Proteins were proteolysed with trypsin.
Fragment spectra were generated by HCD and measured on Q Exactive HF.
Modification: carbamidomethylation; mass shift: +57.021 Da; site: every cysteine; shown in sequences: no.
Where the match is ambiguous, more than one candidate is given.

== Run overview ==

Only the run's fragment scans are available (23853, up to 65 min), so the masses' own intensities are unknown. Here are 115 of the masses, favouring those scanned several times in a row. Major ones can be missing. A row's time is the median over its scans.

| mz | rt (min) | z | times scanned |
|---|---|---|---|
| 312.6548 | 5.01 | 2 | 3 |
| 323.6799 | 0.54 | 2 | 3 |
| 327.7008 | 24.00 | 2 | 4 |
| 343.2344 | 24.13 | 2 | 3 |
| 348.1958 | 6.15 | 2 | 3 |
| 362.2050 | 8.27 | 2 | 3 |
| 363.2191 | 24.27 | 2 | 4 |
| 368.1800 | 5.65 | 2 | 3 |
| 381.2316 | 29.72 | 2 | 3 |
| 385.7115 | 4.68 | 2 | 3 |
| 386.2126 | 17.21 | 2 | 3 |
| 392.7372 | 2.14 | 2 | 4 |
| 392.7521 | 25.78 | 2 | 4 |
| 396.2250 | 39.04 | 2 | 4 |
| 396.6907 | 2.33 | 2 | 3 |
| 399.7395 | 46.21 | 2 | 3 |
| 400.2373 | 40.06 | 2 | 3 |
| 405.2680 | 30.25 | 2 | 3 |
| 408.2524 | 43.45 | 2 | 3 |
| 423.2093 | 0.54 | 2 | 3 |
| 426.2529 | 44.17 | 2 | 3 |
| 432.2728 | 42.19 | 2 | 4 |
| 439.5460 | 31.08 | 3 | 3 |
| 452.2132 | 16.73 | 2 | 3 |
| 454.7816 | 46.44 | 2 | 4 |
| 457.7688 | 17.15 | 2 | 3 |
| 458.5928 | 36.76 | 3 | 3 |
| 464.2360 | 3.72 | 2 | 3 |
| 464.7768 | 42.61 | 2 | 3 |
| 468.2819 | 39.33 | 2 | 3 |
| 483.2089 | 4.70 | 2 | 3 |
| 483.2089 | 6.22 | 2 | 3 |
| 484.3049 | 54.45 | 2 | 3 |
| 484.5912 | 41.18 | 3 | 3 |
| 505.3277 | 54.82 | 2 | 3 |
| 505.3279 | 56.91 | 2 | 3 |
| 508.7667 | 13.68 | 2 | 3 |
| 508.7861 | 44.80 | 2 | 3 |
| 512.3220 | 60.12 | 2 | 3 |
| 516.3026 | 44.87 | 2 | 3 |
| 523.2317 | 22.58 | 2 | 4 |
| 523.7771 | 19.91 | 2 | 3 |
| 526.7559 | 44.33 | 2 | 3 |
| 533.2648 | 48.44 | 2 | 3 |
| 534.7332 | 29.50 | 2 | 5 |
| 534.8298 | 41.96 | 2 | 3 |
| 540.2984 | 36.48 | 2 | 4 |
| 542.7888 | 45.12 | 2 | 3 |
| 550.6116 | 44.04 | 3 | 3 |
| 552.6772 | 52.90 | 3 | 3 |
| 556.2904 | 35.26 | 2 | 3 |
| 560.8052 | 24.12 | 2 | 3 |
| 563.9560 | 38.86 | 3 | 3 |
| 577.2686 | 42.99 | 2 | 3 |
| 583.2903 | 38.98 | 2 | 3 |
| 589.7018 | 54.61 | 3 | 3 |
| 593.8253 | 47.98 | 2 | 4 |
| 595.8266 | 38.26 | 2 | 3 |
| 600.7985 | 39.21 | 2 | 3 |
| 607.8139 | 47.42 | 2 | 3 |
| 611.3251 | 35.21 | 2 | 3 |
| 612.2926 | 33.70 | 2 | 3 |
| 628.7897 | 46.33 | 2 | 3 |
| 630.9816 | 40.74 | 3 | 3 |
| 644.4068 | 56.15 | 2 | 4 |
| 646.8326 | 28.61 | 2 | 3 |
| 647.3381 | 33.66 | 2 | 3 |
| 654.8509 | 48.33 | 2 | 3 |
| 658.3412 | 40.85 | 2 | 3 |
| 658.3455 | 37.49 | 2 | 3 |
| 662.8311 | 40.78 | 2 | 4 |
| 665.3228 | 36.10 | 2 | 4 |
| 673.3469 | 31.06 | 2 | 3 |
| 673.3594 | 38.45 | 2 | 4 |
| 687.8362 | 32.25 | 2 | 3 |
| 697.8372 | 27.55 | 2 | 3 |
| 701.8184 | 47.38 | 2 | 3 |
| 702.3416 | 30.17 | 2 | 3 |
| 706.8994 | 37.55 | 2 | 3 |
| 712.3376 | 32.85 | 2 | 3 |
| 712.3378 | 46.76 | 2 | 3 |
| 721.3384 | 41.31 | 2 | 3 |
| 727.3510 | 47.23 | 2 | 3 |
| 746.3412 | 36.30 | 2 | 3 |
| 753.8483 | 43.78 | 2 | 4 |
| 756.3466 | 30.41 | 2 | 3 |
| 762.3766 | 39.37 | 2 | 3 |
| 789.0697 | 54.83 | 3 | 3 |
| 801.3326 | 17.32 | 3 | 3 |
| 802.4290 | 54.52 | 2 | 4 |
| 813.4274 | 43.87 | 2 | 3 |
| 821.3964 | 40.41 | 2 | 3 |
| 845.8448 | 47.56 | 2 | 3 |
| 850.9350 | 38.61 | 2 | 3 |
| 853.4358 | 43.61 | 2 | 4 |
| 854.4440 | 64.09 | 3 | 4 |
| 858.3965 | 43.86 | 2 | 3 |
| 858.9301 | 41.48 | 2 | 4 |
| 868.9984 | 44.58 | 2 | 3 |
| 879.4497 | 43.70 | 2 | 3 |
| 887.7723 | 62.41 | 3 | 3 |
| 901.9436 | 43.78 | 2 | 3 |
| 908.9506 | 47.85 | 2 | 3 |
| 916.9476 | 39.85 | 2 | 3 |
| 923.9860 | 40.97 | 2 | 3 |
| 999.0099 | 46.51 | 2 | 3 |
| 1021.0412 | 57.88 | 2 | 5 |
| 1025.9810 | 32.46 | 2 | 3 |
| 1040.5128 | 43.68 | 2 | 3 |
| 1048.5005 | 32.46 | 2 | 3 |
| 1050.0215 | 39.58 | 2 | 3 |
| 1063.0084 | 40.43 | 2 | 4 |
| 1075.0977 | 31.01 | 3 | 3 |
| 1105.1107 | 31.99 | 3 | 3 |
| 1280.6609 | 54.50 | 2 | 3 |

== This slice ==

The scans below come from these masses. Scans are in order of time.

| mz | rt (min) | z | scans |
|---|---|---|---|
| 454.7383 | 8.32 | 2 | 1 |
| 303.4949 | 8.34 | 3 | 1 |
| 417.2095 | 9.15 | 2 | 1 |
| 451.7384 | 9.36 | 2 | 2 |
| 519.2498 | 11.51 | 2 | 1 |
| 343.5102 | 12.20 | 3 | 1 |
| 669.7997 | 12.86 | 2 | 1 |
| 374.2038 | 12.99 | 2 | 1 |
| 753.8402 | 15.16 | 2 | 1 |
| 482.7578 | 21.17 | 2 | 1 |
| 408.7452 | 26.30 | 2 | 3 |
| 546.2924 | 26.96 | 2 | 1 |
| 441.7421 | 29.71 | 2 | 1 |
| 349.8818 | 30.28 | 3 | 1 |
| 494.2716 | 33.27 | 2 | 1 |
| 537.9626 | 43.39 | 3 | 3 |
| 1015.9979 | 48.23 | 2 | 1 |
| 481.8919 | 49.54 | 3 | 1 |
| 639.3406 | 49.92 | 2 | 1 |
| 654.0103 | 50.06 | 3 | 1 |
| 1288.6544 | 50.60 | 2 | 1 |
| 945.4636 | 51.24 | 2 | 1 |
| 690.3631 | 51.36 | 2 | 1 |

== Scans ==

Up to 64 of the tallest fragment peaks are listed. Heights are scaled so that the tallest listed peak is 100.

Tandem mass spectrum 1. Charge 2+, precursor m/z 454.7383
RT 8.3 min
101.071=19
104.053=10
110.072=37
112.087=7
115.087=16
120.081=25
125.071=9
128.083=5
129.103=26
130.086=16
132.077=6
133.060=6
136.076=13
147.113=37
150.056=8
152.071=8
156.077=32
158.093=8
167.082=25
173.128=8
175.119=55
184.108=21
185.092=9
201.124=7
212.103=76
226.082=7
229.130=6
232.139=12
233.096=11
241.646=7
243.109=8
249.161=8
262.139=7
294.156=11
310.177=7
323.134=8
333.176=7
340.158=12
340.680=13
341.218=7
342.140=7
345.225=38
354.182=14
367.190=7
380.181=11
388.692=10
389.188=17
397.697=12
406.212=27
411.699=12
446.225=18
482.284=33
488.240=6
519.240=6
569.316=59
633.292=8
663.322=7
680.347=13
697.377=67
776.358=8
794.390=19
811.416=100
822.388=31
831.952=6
Suggested sequence: PNQSHGLR (confidence 99%)
Fragment ions:
  101.071 immonium Q
  110.072 immonium H
  112.087 immonium R-NH3
  158.093 y1-NH3
  175.119 y1
  184.108 a2
  212.103 b2
  241.646 y4(2+)
  243.109 internal NQ
  323.134 b3-NH3
  340.158 b3
  340.680 y6-NH3(2+)
  345.225 y3
  397.697 y7-NH3(2+)
  406.212 y7(2+)
  446.225 prec-NH3(2+)
  482.284 y4
  569.316 y5
  680.347 y6-NH3
  697.377 y6
  794.390 y7-NH3
  811.416 y7

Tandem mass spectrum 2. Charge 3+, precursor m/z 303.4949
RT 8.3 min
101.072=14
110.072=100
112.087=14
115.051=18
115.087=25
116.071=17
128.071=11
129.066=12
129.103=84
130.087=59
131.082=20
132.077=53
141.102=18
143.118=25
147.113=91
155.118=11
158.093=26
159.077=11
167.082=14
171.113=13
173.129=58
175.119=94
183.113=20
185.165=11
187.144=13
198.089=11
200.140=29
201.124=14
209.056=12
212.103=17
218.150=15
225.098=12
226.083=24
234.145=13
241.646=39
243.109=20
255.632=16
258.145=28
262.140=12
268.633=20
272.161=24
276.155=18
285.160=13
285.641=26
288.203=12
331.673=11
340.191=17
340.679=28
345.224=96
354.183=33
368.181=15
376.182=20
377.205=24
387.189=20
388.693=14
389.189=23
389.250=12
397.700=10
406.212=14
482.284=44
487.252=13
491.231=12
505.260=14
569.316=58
Same neutral mass as scan 1, in a different charge state and at about the same time. Recurring here: that scan's b2, y1, y3, y4, y4(2+), y5 and y7(2+).
Suggested sequence: PNQSHGLR (confidence 99%)
Fragment ions:
  101.072 immonium Q
  110.072 immonium H
  112.087 immonium R-NH3
  158.093 y1-NH3
  175.119 y1
  212.103 b2
  241.646 y4(2+)
  276.155 y5-H2O(2+)
  285.160 y5(2+)
  288.203 y2
  340.679 y6-NH3(2+)
  345.224 y3
  397.700 y7-NH3(2+)
  406.212 y7(2+)
  482.284 y4
  569.316 y5

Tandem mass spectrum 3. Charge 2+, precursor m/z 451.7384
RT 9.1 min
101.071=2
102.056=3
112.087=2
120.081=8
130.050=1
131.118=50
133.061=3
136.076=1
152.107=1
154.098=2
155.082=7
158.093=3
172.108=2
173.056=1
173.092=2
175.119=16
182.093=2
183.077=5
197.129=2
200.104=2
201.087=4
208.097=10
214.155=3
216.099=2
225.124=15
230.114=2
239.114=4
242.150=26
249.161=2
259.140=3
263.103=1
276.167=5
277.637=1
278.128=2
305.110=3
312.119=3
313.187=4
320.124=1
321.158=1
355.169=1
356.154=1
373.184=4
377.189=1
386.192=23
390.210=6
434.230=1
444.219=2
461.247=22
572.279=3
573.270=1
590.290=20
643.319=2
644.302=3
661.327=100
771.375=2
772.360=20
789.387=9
Suggested sequence: LQAEANTR (confidence 99%)
Fragment ions:
  101.071 immonium Q
  102.056 immonium E
  112.087 immonium R-NH3
  158.093 y1-NH3
  172.108 internal QA-CO
  173.092 internal AE-CO
  175.119 y1
  183.077 internal AE-H2O
  200.104 internal QA
  201.087 internal AE
  214.155 a2
  216.099 internal NT
  225.124 b2-NH3
  242.150 b2
  259.140 y2-NH3
  276.167 y2
  313.187 b3
  373.184 y3-NH3
  386.192 y7-H2O(2+)
  390.210 y3
  444.219 y4-NH3
  461.247 y4
  572.279 y5-H2O
  590.290 y5
  643.319 y6-H2O
  644.302 y6-NH3
  661.327 y6
  771.375 y7-H2O
  772.360 y7-NH3
  789.387 y7

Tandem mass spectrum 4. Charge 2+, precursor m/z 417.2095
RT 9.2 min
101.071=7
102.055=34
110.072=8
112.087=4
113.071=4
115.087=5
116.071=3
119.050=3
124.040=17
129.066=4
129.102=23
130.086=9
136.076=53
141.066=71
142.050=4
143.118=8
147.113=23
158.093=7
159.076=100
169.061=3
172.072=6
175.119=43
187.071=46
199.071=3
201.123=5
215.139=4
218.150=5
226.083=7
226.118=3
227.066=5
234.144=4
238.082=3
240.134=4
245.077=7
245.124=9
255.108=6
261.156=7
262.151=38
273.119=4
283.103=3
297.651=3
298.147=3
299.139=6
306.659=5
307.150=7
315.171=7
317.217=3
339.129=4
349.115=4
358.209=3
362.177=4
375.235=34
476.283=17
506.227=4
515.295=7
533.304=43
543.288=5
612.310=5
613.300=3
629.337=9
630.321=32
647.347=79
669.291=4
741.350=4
Suggested sequence: GENGTLSR (confidence 99%)
Fragment ions:
  102.055 immonium E
  112.087 immonium R-NH3
  158.093 y1-NH3
  159.076 a2
  169.061 b2-H2O
  172.072 internal NG
  175.119 y1
  187.071 b2
  201.123 internal LS
  215.139 internal TL
  245.124 y2-NH3
  262.151 y2
  273.119 a3
  283.103 b3-H2O
  315.171 y6-H2O(2+)
  358.209 y3-NH3
  375.235 y3
  476.283 y4
  515.295 y5-H2O
  533.304 y5
  629.337 y6-H2O
  630.321 y6-NH3
  647.347 y6

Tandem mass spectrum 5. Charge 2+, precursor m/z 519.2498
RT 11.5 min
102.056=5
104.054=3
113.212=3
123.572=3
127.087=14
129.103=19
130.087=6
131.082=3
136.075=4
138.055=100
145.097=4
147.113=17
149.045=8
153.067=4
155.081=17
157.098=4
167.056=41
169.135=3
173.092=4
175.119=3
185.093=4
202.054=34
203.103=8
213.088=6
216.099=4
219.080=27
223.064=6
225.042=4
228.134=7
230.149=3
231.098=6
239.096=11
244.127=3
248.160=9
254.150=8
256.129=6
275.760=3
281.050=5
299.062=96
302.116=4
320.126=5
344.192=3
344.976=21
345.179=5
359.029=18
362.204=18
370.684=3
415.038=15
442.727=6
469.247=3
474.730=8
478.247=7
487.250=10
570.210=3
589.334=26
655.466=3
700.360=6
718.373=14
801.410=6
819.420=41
Suggested sequence: AM(ox)TEAGVNTK (confidence 99%)
Fragment ions:
  102.056 immonium E
  104.054 immonium M
  129.103 y1-H2O
  130.087 y1-NH3
  147.113 y1
  155.081 b2-CH4SO
  219.080 b2
  228.134 internal AGV
  230.149 y2-H2O
  248.160 y2
  256.129 b3-CH4SO
  302.116 b3-H2O
  320.126 b3
  344.192 y3-H2O
  345.179 y3-NH3
  362.204 y3
  474.730 y9-H2O(2+)
  487.250 prec-CH4SO(2+)
  589.334 y6
  700.360 y7-H2O
  718.373 y7
  801.410 y8-H2O
  819.420 y8

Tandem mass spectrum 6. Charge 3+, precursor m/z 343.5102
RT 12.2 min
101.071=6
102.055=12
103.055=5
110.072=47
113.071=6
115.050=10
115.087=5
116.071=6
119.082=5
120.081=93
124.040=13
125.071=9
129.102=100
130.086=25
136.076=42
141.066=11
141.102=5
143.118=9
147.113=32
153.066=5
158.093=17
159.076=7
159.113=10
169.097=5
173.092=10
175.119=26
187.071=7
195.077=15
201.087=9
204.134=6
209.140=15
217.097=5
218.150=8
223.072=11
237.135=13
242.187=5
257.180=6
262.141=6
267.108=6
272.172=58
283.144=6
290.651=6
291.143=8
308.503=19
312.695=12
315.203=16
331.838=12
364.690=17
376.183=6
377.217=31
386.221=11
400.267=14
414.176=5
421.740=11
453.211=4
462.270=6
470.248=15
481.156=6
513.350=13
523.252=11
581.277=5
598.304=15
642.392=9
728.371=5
Suggested sequence: GGSVHEFPAK (confidence 99%)
Fragment ions:
  102.055 immonium E
  110.072 immonium H
  115.050 b2
  120.081 immonium F
  129.102 y1-H2O
  130.086 y1-NH3
  147.113 y1
  218.150 y2
  315.203 y3
  364.690 y6(2+)
  414.176 internal HEF
  453.211 internal SVHE
  462.270 y4
  728.371 y6

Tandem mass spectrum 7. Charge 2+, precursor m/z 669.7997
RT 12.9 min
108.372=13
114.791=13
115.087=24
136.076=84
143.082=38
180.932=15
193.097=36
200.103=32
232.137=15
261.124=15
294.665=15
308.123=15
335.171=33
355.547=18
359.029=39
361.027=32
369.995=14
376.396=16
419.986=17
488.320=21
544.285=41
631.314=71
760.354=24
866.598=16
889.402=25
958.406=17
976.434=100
Suggested sequence: AAGYSEESPAGSGR (confidence 99%)
Fragment ions:
  115.087 a2
  136.076 immonium Y
  143.082 b2
  200.103 b3
  232.137 y2
  308.123 internal GYS
  544.285 y6
  631.314 y7
  760.354 y8
  889.402 y9
  976.434 y10

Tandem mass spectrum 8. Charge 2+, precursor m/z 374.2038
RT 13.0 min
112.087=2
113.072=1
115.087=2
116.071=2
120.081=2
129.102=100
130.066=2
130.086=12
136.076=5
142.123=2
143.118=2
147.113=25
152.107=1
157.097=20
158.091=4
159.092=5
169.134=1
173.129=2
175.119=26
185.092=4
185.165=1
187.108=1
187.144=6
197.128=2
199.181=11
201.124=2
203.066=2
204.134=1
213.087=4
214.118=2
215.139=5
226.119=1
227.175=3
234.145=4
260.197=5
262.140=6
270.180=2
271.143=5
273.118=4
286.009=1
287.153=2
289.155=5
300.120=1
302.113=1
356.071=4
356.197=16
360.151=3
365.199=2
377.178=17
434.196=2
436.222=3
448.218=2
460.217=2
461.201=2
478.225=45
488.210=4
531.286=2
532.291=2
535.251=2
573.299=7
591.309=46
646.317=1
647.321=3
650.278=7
Suggested sequence: GVLTSDR (confidence 85%)
Fragment ions:
  112.087 immonium R-NH3
  129.102 a2
  157.097 b2
  158.091 y1-NH3
  175.119 y1
  187.144 internal LT-CO
  197.128 internal LT-H2O
  203.066 internal SD
  215.139 internal LT
  270.180 b3
  273.118 y2-NH3
  287.153 y5-H2O(2+)
  360.151 y3-NH3
  365.199 prec-H2O(2+)
  377.178 y3
  460.217 y4-H2O
  461.201 y4-NH3
  478.225 y4
  591.309 y5

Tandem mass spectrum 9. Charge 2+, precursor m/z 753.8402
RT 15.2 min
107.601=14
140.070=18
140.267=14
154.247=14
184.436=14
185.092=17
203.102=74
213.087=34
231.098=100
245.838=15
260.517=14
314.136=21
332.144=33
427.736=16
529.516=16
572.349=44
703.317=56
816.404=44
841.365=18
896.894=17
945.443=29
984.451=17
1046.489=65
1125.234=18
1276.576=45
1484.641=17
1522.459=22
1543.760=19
Suggested sequence: TETETEINCQGPK (confidence 99%)
Fragment ions:
  203.102 a2
  213.087 b2-H2O
  231.098 b2
  314.136 b3-H2O
  332.144 b3
  703.317 y6
  816.404 y7
  945.443 y8
  1046.489 y9
  1276.576 y11

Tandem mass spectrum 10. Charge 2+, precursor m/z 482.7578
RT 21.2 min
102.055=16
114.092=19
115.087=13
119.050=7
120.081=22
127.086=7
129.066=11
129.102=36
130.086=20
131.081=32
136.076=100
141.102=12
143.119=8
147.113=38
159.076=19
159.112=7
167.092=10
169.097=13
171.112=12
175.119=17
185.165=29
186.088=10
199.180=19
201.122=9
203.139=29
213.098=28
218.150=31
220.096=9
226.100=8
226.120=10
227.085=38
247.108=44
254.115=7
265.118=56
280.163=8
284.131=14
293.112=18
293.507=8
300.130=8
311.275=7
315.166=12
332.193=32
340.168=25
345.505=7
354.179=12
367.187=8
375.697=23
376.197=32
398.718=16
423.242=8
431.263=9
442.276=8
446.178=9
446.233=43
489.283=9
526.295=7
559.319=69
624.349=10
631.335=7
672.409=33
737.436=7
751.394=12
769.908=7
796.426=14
Suggested sequence: EYILNNAK (confidence 99%)
Fragment ions:
  102.055 a1
  129.102 y1-H2O
  130.086 y1-NH3
  136.076 immonium Y
  147.113 y1
  201.122 y2-NH3
  218.150 y2
  265.118 a2
  280.163 y5(2+)
  293.112 b2
  300.130 internal NNA
  315.166 y3-NH3
  332.193 y3
  446.233 y4
  559.319 y5
  672.409 y6

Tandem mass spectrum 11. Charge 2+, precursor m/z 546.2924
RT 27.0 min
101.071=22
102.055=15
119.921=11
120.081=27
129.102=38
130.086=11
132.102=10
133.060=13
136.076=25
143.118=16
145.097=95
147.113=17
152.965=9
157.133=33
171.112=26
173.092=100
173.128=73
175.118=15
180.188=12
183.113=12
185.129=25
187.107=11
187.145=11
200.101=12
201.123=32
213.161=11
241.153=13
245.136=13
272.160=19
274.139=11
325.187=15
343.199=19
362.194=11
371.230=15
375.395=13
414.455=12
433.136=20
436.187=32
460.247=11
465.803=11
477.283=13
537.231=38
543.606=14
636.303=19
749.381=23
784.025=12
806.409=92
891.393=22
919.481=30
Suggested sequence: TAIGLVTCEK (confidence 99%)
Fragment ions:
  102.055 immonium E
  129.102 y1-H2O
  130.086 y1-NH3
  143.118 internal IG-CO
  145.097 a2
  147.113 y1
  157.133 internal AI-CO
  171.112 internal IG
  173.092 b2
  173.128 internal VT-CO
  183.113 internal VT-H2O
  185.129 internal AI
  201.123 internal VT
  213.161 internal LV
  325.187 b4-H2O
  343.199 b4
  371.230 internal GLVT
  436.187 y3
  460.247 y8(2+)
  537.231 y4
  636.303 y5
  749.381 y6
  806.409 y7
  919.481 y8

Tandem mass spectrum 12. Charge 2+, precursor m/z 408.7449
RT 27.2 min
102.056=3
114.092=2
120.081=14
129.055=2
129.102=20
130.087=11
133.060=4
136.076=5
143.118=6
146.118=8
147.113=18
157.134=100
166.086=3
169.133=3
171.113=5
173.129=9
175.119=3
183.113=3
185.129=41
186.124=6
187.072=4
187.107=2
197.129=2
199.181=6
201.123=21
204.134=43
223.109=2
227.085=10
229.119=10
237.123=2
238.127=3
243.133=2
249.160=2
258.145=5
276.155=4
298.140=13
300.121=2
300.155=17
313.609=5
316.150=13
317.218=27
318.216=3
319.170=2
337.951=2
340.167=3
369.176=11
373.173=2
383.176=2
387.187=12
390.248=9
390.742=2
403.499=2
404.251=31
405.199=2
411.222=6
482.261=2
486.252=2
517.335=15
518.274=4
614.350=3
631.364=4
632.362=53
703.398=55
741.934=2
Suggested sequence: LADISLGK (confidence 98%)
Fragment ions:
  129.102 y1-H2O
  130.087 y1-NH3
  143.118 internal LG-CO
  147.113 y1
  157.134 a2
  171.113 internal LG
  173.129 internal IS-CO
  183.113 internal IS-H2O
  185.129 b2
  186.124 y2-H2O
  187.072 internal AD
  187.107 y2-NH3
  201.123 internal IS
  204.134 y2
  229.119 internal DI
  258.145 internal SLG
  298.140 internal DIS-H2O
  300.155 b3
  316.150 internal DIS
  317.218 y3
  387.187 internal ADIS
  404.251 y4
  482.261 b5-H2O
  517.335 y5
  614.350 y6-H2O
  632.362 y6
  703.398 y7

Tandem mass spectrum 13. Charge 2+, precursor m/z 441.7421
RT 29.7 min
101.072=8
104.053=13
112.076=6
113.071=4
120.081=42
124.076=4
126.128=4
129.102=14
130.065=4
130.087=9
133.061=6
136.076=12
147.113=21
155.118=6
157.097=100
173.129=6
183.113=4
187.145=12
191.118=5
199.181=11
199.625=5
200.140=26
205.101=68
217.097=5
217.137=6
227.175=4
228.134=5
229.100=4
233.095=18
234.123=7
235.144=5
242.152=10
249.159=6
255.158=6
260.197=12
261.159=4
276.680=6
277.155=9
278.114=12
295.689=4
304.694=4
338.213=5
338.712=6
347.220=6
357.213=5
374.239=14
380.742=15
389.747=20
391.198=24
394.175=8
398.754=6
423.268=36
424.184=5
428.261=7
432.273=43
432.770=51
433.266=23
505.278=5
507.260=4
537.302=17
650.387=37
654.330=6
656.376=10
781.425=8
Suggested sequence: TMLYNIK (confidence 99%)
Fragment ions:
  104.053 immonium M
  129.102 y1-H2O
  130.087 y1-NH3
  136.076 immonium Y
  147.113 y1
  205.101 a2
  233.095 b2
  260.197 y2
  357.213 y3-NH3
  374.239 y3
  391.198 internal LYN
  537.302 y4
  650.387 y5
  781.425 y6

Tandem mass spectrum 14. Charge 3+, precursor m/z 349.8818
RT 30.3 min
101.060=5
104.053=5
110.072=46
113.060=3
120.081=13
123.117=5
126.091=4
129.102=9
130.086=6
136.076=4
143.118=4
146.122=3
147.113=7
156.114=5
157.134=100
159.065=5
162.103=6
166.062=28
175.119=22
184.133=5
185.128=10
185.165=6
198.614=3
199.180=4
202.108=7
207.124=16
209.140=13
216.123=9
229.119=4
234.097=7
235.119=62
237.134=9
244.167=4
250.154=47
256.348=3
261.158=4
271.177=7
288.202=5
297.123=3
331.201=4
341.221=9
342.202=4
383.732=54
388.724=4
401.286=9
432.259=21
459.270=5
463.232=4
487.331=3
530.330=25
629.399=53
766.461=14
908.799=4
Suggested sequence: AIPHVEIIR (confidence 99%)
Fragment ions:
  110.072 immonium H
  157.134 a2
  175.119 y1
  185.128 b2
  207.124 internal PH-CO
  209.140 internal HV-CO
  229.119 internal VE
  235.119 internal PH
  237.134 internal HV
  271.177 y2-NH3
  288.202 y2
  342.202 internal VEI
  383.732 y6(2+)
  401.286 y3
  432.259 y7(2+)
  463.232 internal PHVE
  530.330 y4
  629.399 y5
  766.461 y6

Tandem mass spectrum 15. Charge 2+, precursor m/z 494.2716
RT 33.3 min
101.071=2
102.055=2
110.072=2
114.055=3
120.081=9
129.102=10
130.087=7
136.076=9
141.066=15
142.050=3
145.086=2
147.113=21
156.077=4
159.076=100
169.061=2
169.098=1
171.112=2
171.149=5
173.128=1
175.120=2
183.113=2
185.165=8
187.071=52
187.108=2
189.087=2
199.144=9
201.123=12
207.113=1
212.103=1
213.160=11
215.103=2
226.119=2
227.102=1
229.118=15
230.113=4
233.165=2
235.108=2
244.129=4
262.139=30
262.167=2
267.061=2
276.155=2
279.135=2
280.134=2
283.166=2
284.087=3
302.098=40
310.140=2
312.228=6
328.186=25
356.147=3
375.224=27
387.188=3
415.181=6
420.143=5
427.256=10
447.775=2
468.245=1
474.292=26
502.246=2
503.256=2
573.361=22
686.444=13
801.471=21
Suggested sequence: DADLVVLDK (confidence 99%)
Fragment ions:
  129.102 y1-H2O
  130.087 y1-NH3
  147.113 y1
  159.076 a2
  169.061 b2-H2O
  171.149 internal VV-CO
  185.165 internal LV-CO
  187.071 b2
  199.144 internal VV
  201.123 internal DL-CO
  213.160 internal LV
  229.118 internal DL
  244.129 y2-H2O
  262.139 y2
  284.087 b3-H2O
  302.098 b3
  312.228 internal LVV
  328.186 internal DLV
  375.224 y3
  387.188 a4
  415.181 b4
  427.256 internal DLVV
  474.292 y4
  573.361 y5
  686.444 y6
  801.471 y7

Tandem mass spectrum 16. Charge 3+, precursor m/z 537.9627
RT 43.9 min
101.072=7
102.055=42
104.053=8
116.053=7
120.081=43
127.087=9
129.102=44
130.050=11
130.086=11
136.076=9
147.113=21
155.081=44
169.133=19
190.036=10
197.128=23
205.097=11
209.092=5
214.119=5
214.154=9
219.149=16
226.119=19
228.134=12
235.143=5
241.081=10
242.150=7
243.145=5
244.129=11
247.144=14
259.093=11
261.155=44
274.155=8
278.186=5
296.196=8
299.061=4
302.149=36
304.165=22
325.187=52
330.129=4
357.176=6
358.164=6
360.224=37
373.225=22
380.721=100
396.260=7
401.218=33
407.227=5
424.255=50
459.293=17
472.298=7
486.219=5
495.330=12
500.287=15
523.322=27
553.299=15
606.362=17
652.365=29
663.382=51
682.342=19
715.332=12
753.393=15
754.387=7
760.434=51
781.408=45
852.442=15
Suggested sequence: VPVQVEEAPGFVVNK (confidence 99%)
Fragment ions:
  101.072 immonium Q
  102.055 immonium E
  120.081 immonium F
  127.087 internal PG-CO
  129.102 y1-H2O
  130.086 y1-NH3
  147.113 y1
  155.081 internal PG
  169.133 a2
  197.128 b2
  205.097 internal GF
  214.119 internal VN
  219.149 internal FV-CO
  226.119 internal APG
  228.134 internal VQ
  241.081 internal EE-H2O
  243.145 y2-H2O
  244.129 y2-NH3
  247.144 internal FV
  259.093 internal EE
  261.155 y2
  278.186 b3-H2O
  296.196 b3
  302.149 internal PGF
  304.165 internal GFV
  325.187 internal PVQ
  330.129 internal EEA
  357.176 internal QVE
  358.164 internal VEE
  360.224 y3
  380.721 y7(2+)
  396.260 a4
  401.218 internal PGFV
  407.227 b4-NH3
  424.255 b4
  459.293 y4
  486.219 internal QVEE
  495.330 a5
  500.287 internal PGFVV
  523.322 b5
  553.299 internal PVQVE
  606.362 y5
  652.365 b6
  663.382 y6
  682.342 internal PVQVEE
  760.434 y7
  781.408 b7
  852.442 b8

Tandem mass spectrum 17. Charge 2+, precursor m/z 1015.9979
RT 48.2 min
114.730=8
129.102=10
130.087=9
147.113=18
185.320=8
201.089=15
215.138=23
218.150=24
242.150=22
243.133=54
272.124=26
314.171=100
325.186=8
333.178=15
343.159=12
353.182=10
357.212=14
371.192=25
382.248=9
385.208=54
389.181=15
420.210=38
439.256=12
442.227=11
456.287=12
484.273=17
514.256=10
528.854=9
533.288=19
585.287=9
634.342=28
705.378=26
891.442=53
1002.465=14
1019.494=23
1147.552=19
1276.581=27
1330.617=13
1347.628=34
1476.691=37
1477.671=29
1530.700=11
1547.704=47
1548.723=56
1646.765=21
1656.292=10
Suggested sequence: LEAAVAEAEQQGEATLSDAK (confidence 99%)
Fragment ions:
  129.102 y1-H2O
  130.087 y1-NH3
  147.113 y1
  201.089 internal EA
  215.138 a2
  218.150 y2
  242.150 internal AAV
  243.133 b2
  272.124 internal EAA
  314.171 b3
  333.178 y3
  357.212 a4
  371.192 internal EAAV
  385.208 b4
  420.210 y4
  484.273 b5
  533.288 y5
  634.342 y6
  705.378 y7
  891.442 y9
  1002.465 y10-NH3
  1019.494 y10
  1147.552 y11
  1276.581 y12
  1330.617 y13-NH3
  1347.628 y13
  1476.691 y14
  1530.700 y15-NH3
  1547.704 y15
  1646.765 y16

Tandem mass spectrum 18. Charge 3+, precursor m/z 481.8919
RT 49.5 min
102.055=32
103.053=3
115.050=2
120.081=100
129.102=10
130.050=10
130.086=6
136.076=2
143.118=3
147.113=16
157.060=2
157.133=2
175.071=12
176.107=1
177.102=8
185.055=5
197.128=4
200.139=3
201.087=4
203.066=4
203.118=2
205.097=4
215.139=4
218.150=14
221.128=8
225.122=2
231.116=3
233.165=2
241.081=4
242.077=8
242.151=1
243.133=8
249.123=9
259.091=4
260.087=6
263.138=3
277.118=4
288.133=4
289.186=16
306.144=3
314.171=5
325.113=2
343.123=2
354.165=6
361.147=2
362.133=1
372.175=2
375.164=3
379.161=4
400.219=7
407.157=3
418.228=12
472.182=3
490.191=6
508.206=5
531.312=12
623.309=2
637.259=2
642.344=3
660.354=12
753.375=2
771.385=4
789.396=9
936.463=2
Suggested sequence: DSGFTFEELEAAK (confidence 99%)
Fragment ions:
  102.055 immonium E
  120.081 immonium F
  129.102 y1-H2O
  130.086 y1-NH3
  147.113 y1
  175.071 a2
  177.102 internal GF-CO
  185.055 b2-H2O
  200.139 y2-H2O
  201.087 internal EA
  203.066 b2
  205.097 internal GF
  215.139 internal EL-CO
  218.150 y2
  221.128 internal FT-CO
  225.122 internal EL-H2O
  241.081 internal EE-H2O
  242.077 b3-H2O
  243.133 internal EL
  249.123 internal FT
  259.091 internal EE
  260.087 b3
  277.118 internal FE
  288.133 internal GFT-H2O
  289.186 y3
  306.144 internal GFT
  314.171 internal LEA
  354.165 internal EEL-H2O
  372.175 internal EEL
  379.161 a4
  400.219 y4-H2O
  407.157 b4
  418.228 y4
  490.191 b5-H2O
  508.206 b5
  531.312 y5
  637.259 b6-H2O
  642.344 y6-H2O
  660.354 y6
  771.385 y7-H2O
  789.396 y7
  936.463 y8

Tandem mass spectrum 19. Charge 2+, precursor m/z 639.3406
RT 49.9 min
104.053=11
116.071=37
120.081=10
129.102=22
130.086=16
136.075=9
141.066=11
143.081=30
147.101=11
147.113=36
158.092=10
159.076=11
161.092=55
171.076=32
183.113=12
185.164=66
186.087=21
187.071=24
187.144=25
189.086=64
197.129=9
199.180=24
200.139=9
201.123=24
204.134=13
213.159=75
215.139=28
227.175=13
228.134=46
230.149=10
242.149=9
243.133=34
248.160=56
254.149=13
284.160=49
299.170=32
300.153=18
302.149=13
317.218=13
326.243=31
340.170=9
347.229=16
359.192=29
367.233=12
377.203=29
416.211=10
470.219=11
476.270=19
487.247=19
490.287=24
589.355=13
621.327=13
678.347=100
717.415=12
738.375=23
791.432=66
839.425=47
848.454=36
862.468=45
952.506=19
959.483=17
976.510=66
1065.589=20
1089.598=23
Suggested sequence: STLNALGMIETK (confidence 99%)
Fragment ions:
  104.053 immonium M
  129.102 y1-H2O
  130.086 y1-NH3
  147.113 y1
  158.092 internal NA-CO
  161.092 a2
  171.076 b2-H2O
  186.087 internal NA
  187.144 internal TL-CO
  189.086 b2
  197.129 internal TL-H2O
  200.139 internal LN-CO
  215.139 internal TL
  228.134 internal LN
  230.149 y2-H2O
  242.149 internal ALG
  243.133 internal IE
  248.160 y2
  284.160 b3-H2O
  299.170 internal LNA
  359.192 y3-H2O
  377.203 y3
  416.211 b4
  470.219 b5-NH3
  487.247 b5
  490.287 y4
  621.327 y5
  678.347 y6
  791.432 y7
  862.468 y8
  959.483 y9-NH3
  976.510 y9
  1089.598 y10

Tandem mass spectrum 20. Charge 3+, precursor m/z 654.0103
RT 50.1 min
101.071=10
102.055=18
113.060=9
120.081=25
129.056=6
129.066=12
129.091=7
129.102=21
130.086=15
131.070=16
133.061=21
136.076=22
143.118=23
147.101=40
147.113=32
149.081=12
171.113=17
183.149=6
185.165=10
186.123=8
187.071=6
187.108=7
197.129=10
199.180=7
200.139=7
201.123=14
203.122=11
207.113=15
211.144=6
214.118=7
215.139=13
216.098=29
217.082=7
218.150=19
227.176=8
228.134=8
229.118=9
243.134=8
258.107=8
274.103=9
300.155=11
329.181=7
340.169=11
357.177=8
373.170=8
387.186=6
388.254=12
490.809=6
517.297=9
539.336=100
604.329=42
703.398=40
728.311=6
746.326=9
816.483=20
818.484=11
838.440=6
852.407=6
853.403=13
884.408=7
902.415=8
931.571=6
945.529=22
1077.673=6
Suggested sequence: TNINDTSVGIEIVSEGIAK (confidence 99%)
Fragment ions:
  102.055 immonium E
  129.102 y1-H2O
  130.086 y1-NH3
  147.113 y1
  200.139 y2-H2O
  201.123 y2-NH3
  216.098 b2
  218.150 y2
  274.103 internal SEG
  300.155 internal GIE
  329.181 b3
  373.170 internal VSEG
  387.186 internal SEGI
  388.254 y4
  517.297 y5
  604.329 y6
  703.398 y7
  746.326 b7
  816.483 y8
  884.408 b9-H2O
  902.415 b9
  945.529 y9

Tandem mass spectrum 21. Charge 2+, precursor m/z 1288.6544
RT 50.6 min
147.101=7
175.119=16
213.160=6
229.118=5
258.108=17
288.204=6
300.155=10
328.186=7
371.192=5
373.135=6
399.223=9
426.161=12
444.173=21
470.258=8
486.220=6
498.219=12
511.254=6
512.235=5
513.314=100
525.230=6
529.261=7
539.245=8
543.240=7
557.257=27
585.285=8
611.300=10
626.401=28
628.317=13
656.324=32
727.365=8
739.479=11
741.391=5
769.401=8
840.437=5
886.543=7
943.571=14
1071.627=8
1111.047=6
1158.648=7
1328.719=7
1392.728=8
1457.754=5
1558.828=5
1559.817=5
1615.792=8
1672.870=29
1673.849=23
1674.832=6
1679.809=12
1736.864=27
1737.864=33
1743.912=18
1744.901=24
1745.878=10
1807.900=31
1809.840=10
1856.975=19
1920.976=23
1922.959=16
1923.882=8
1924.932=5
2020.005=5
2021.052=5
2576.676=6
Suggested sequence: AGEADLVIAGGTESM(ox)SGAGFILPGAIR (confidence 99%)
Fragment ions:
  175.119 y1
  213.160 internal LV
  229.118 internal DL
  258.108 b3
  288.204 y2
  300.155 internal ADL
  328.186 internal DLV
  373.135 internal GEAD
  399.223 internal ADLV
  426.161 b5-H2O
  444.173 b5
  513.314 y5
  529.261 a6
  539.245 b6-H2O
  557.257 b6
  626.401 y6
  656.324 b7
  739.479 y7
  769.401 b8
  840.437 b9
  886.543 y8
  943.571 y9
  1071.627 y11
  1158.648 y12
  1392.728 y14
  1558.828 y16-CH4SO
  1672.870 y18-CH4SO
  1736.864 y18
  1737.864 y18 isotope
  1807.900 y19
  1856.975 y20-CH4SO
  1920.976 y20

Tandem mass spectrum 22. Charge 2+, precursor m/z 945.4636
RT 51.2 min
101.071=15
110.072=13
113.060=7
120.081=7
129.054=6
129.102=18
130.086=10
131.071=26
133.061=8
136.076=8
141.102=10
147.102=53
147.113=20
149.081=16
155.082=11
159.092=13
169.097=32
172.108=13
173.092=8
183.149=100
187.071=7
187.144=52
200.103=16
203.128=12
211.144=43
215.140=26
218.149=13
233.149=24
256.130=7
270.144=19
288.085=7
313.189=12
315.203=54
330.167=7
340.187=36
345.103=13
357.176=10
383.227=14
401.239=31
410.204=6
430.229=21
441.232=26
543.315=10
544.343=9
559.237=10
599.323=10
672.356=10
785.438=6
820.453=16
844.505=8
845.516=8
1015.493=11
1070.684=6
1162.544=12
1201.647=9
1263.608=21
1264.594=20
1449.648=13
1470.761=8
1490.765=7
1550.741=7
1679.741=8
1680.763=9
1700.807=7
Suggested sequence: PIETWTFDDIEIDPAK (confidence 99%)
Fragment ions:
  120.081 immonium F
  129.102 y1-H2O
  130.086 y1-NH3
  147.113 y1
  159.092 immonium W
  183.149 a2
  211.144 b2
  218.149 y2
  315.203 y3
  340.187 b3
  430.229 y4
  441.232 b4
  543.315 y5
  672.356 y6
  785.438 y7
  1015.493 y9
  1263.608 y11
  1550.741 y13

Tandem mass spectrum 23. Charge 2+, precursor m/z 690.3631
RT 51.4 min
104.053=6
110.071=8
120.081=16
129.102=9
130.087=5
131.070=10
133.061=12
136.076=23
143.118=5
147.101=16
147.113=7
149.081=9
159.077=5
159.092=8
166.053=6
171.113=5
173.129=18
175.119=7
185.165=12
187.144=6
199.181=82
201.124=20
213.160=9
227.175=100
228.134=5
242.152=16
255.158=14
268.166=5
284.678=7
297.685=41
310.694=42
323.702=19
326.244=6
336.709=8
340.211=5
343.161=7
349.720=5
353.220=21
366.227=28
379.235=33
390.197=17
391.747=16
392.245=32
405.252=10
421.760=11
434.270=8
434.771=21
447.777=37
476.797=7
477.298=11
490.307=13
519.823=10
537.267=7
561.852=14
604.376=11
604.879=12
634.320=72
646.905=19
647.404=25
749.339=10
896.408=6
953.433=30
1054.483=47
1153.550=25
Suggested sequence: ILVTGFDPFGGEK (confidence 99%)
Fragment ions:
  120.081 immonium F
  129.102 y1-H2O
  130.087 y1-NH3
  147.113 y1
  199.181 a2
  227.175 b2
  326.244 b3
  390.197 y4
  537.267 y5
  634.320 y6
  749.339 y7
  896.408 y8
  953.433 y9
  1054.483 y10
  1153.550 y11

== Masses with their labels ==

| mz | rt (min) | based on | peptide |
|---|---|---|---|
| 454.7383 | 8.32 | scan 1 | PNQSHGLR |
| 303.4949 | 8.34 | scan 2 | PNQSHGLR |
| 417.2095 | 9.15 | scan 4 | GENGTLSR |
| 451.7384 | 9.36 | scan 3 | LQAEANTR |
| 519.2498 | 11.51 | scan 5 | AM(ox)TEAGVNTK |
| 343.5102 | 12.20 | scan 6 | GGSVHEFPAK |
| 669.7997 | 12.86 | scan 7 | AAGYSEESPAGSGR |
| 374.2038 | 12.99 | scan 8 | GVLTSDR |
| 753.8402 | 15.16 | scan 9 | TETETEINCQGPK |
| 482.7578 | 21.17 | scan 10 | EYILNNAK |
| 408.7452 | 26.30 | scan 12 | LADISLGK |
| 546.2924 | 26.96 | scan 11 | TAIGLVTCEK |
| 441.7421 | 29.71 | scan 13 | TMLYNIK |
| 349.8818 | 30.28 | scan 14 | AIPHVEIIR |
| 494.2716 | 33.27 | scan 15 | DADLVVLDK |
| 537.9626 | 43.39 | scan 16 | VPVQVEEAPGFVVNK |
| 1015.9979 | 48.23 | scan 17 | LEAAVAEAEQQGEATLSDAK |
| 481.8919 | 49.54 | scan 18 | DSGFTFEELEAAK |
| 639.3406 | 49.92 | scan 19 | STLNALGMIETK |
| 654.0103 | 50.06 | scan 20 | TNINDTSVGIEIVSEGIAK |
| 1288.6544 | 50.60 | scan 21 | AGEADLVIAGGTESM(ox)SGAGFILPGAIR |
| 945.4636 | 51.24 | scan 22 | PIETWTFDDIEIDPAK |
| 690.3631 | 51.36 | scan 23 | ILVTGFDPFGGEK |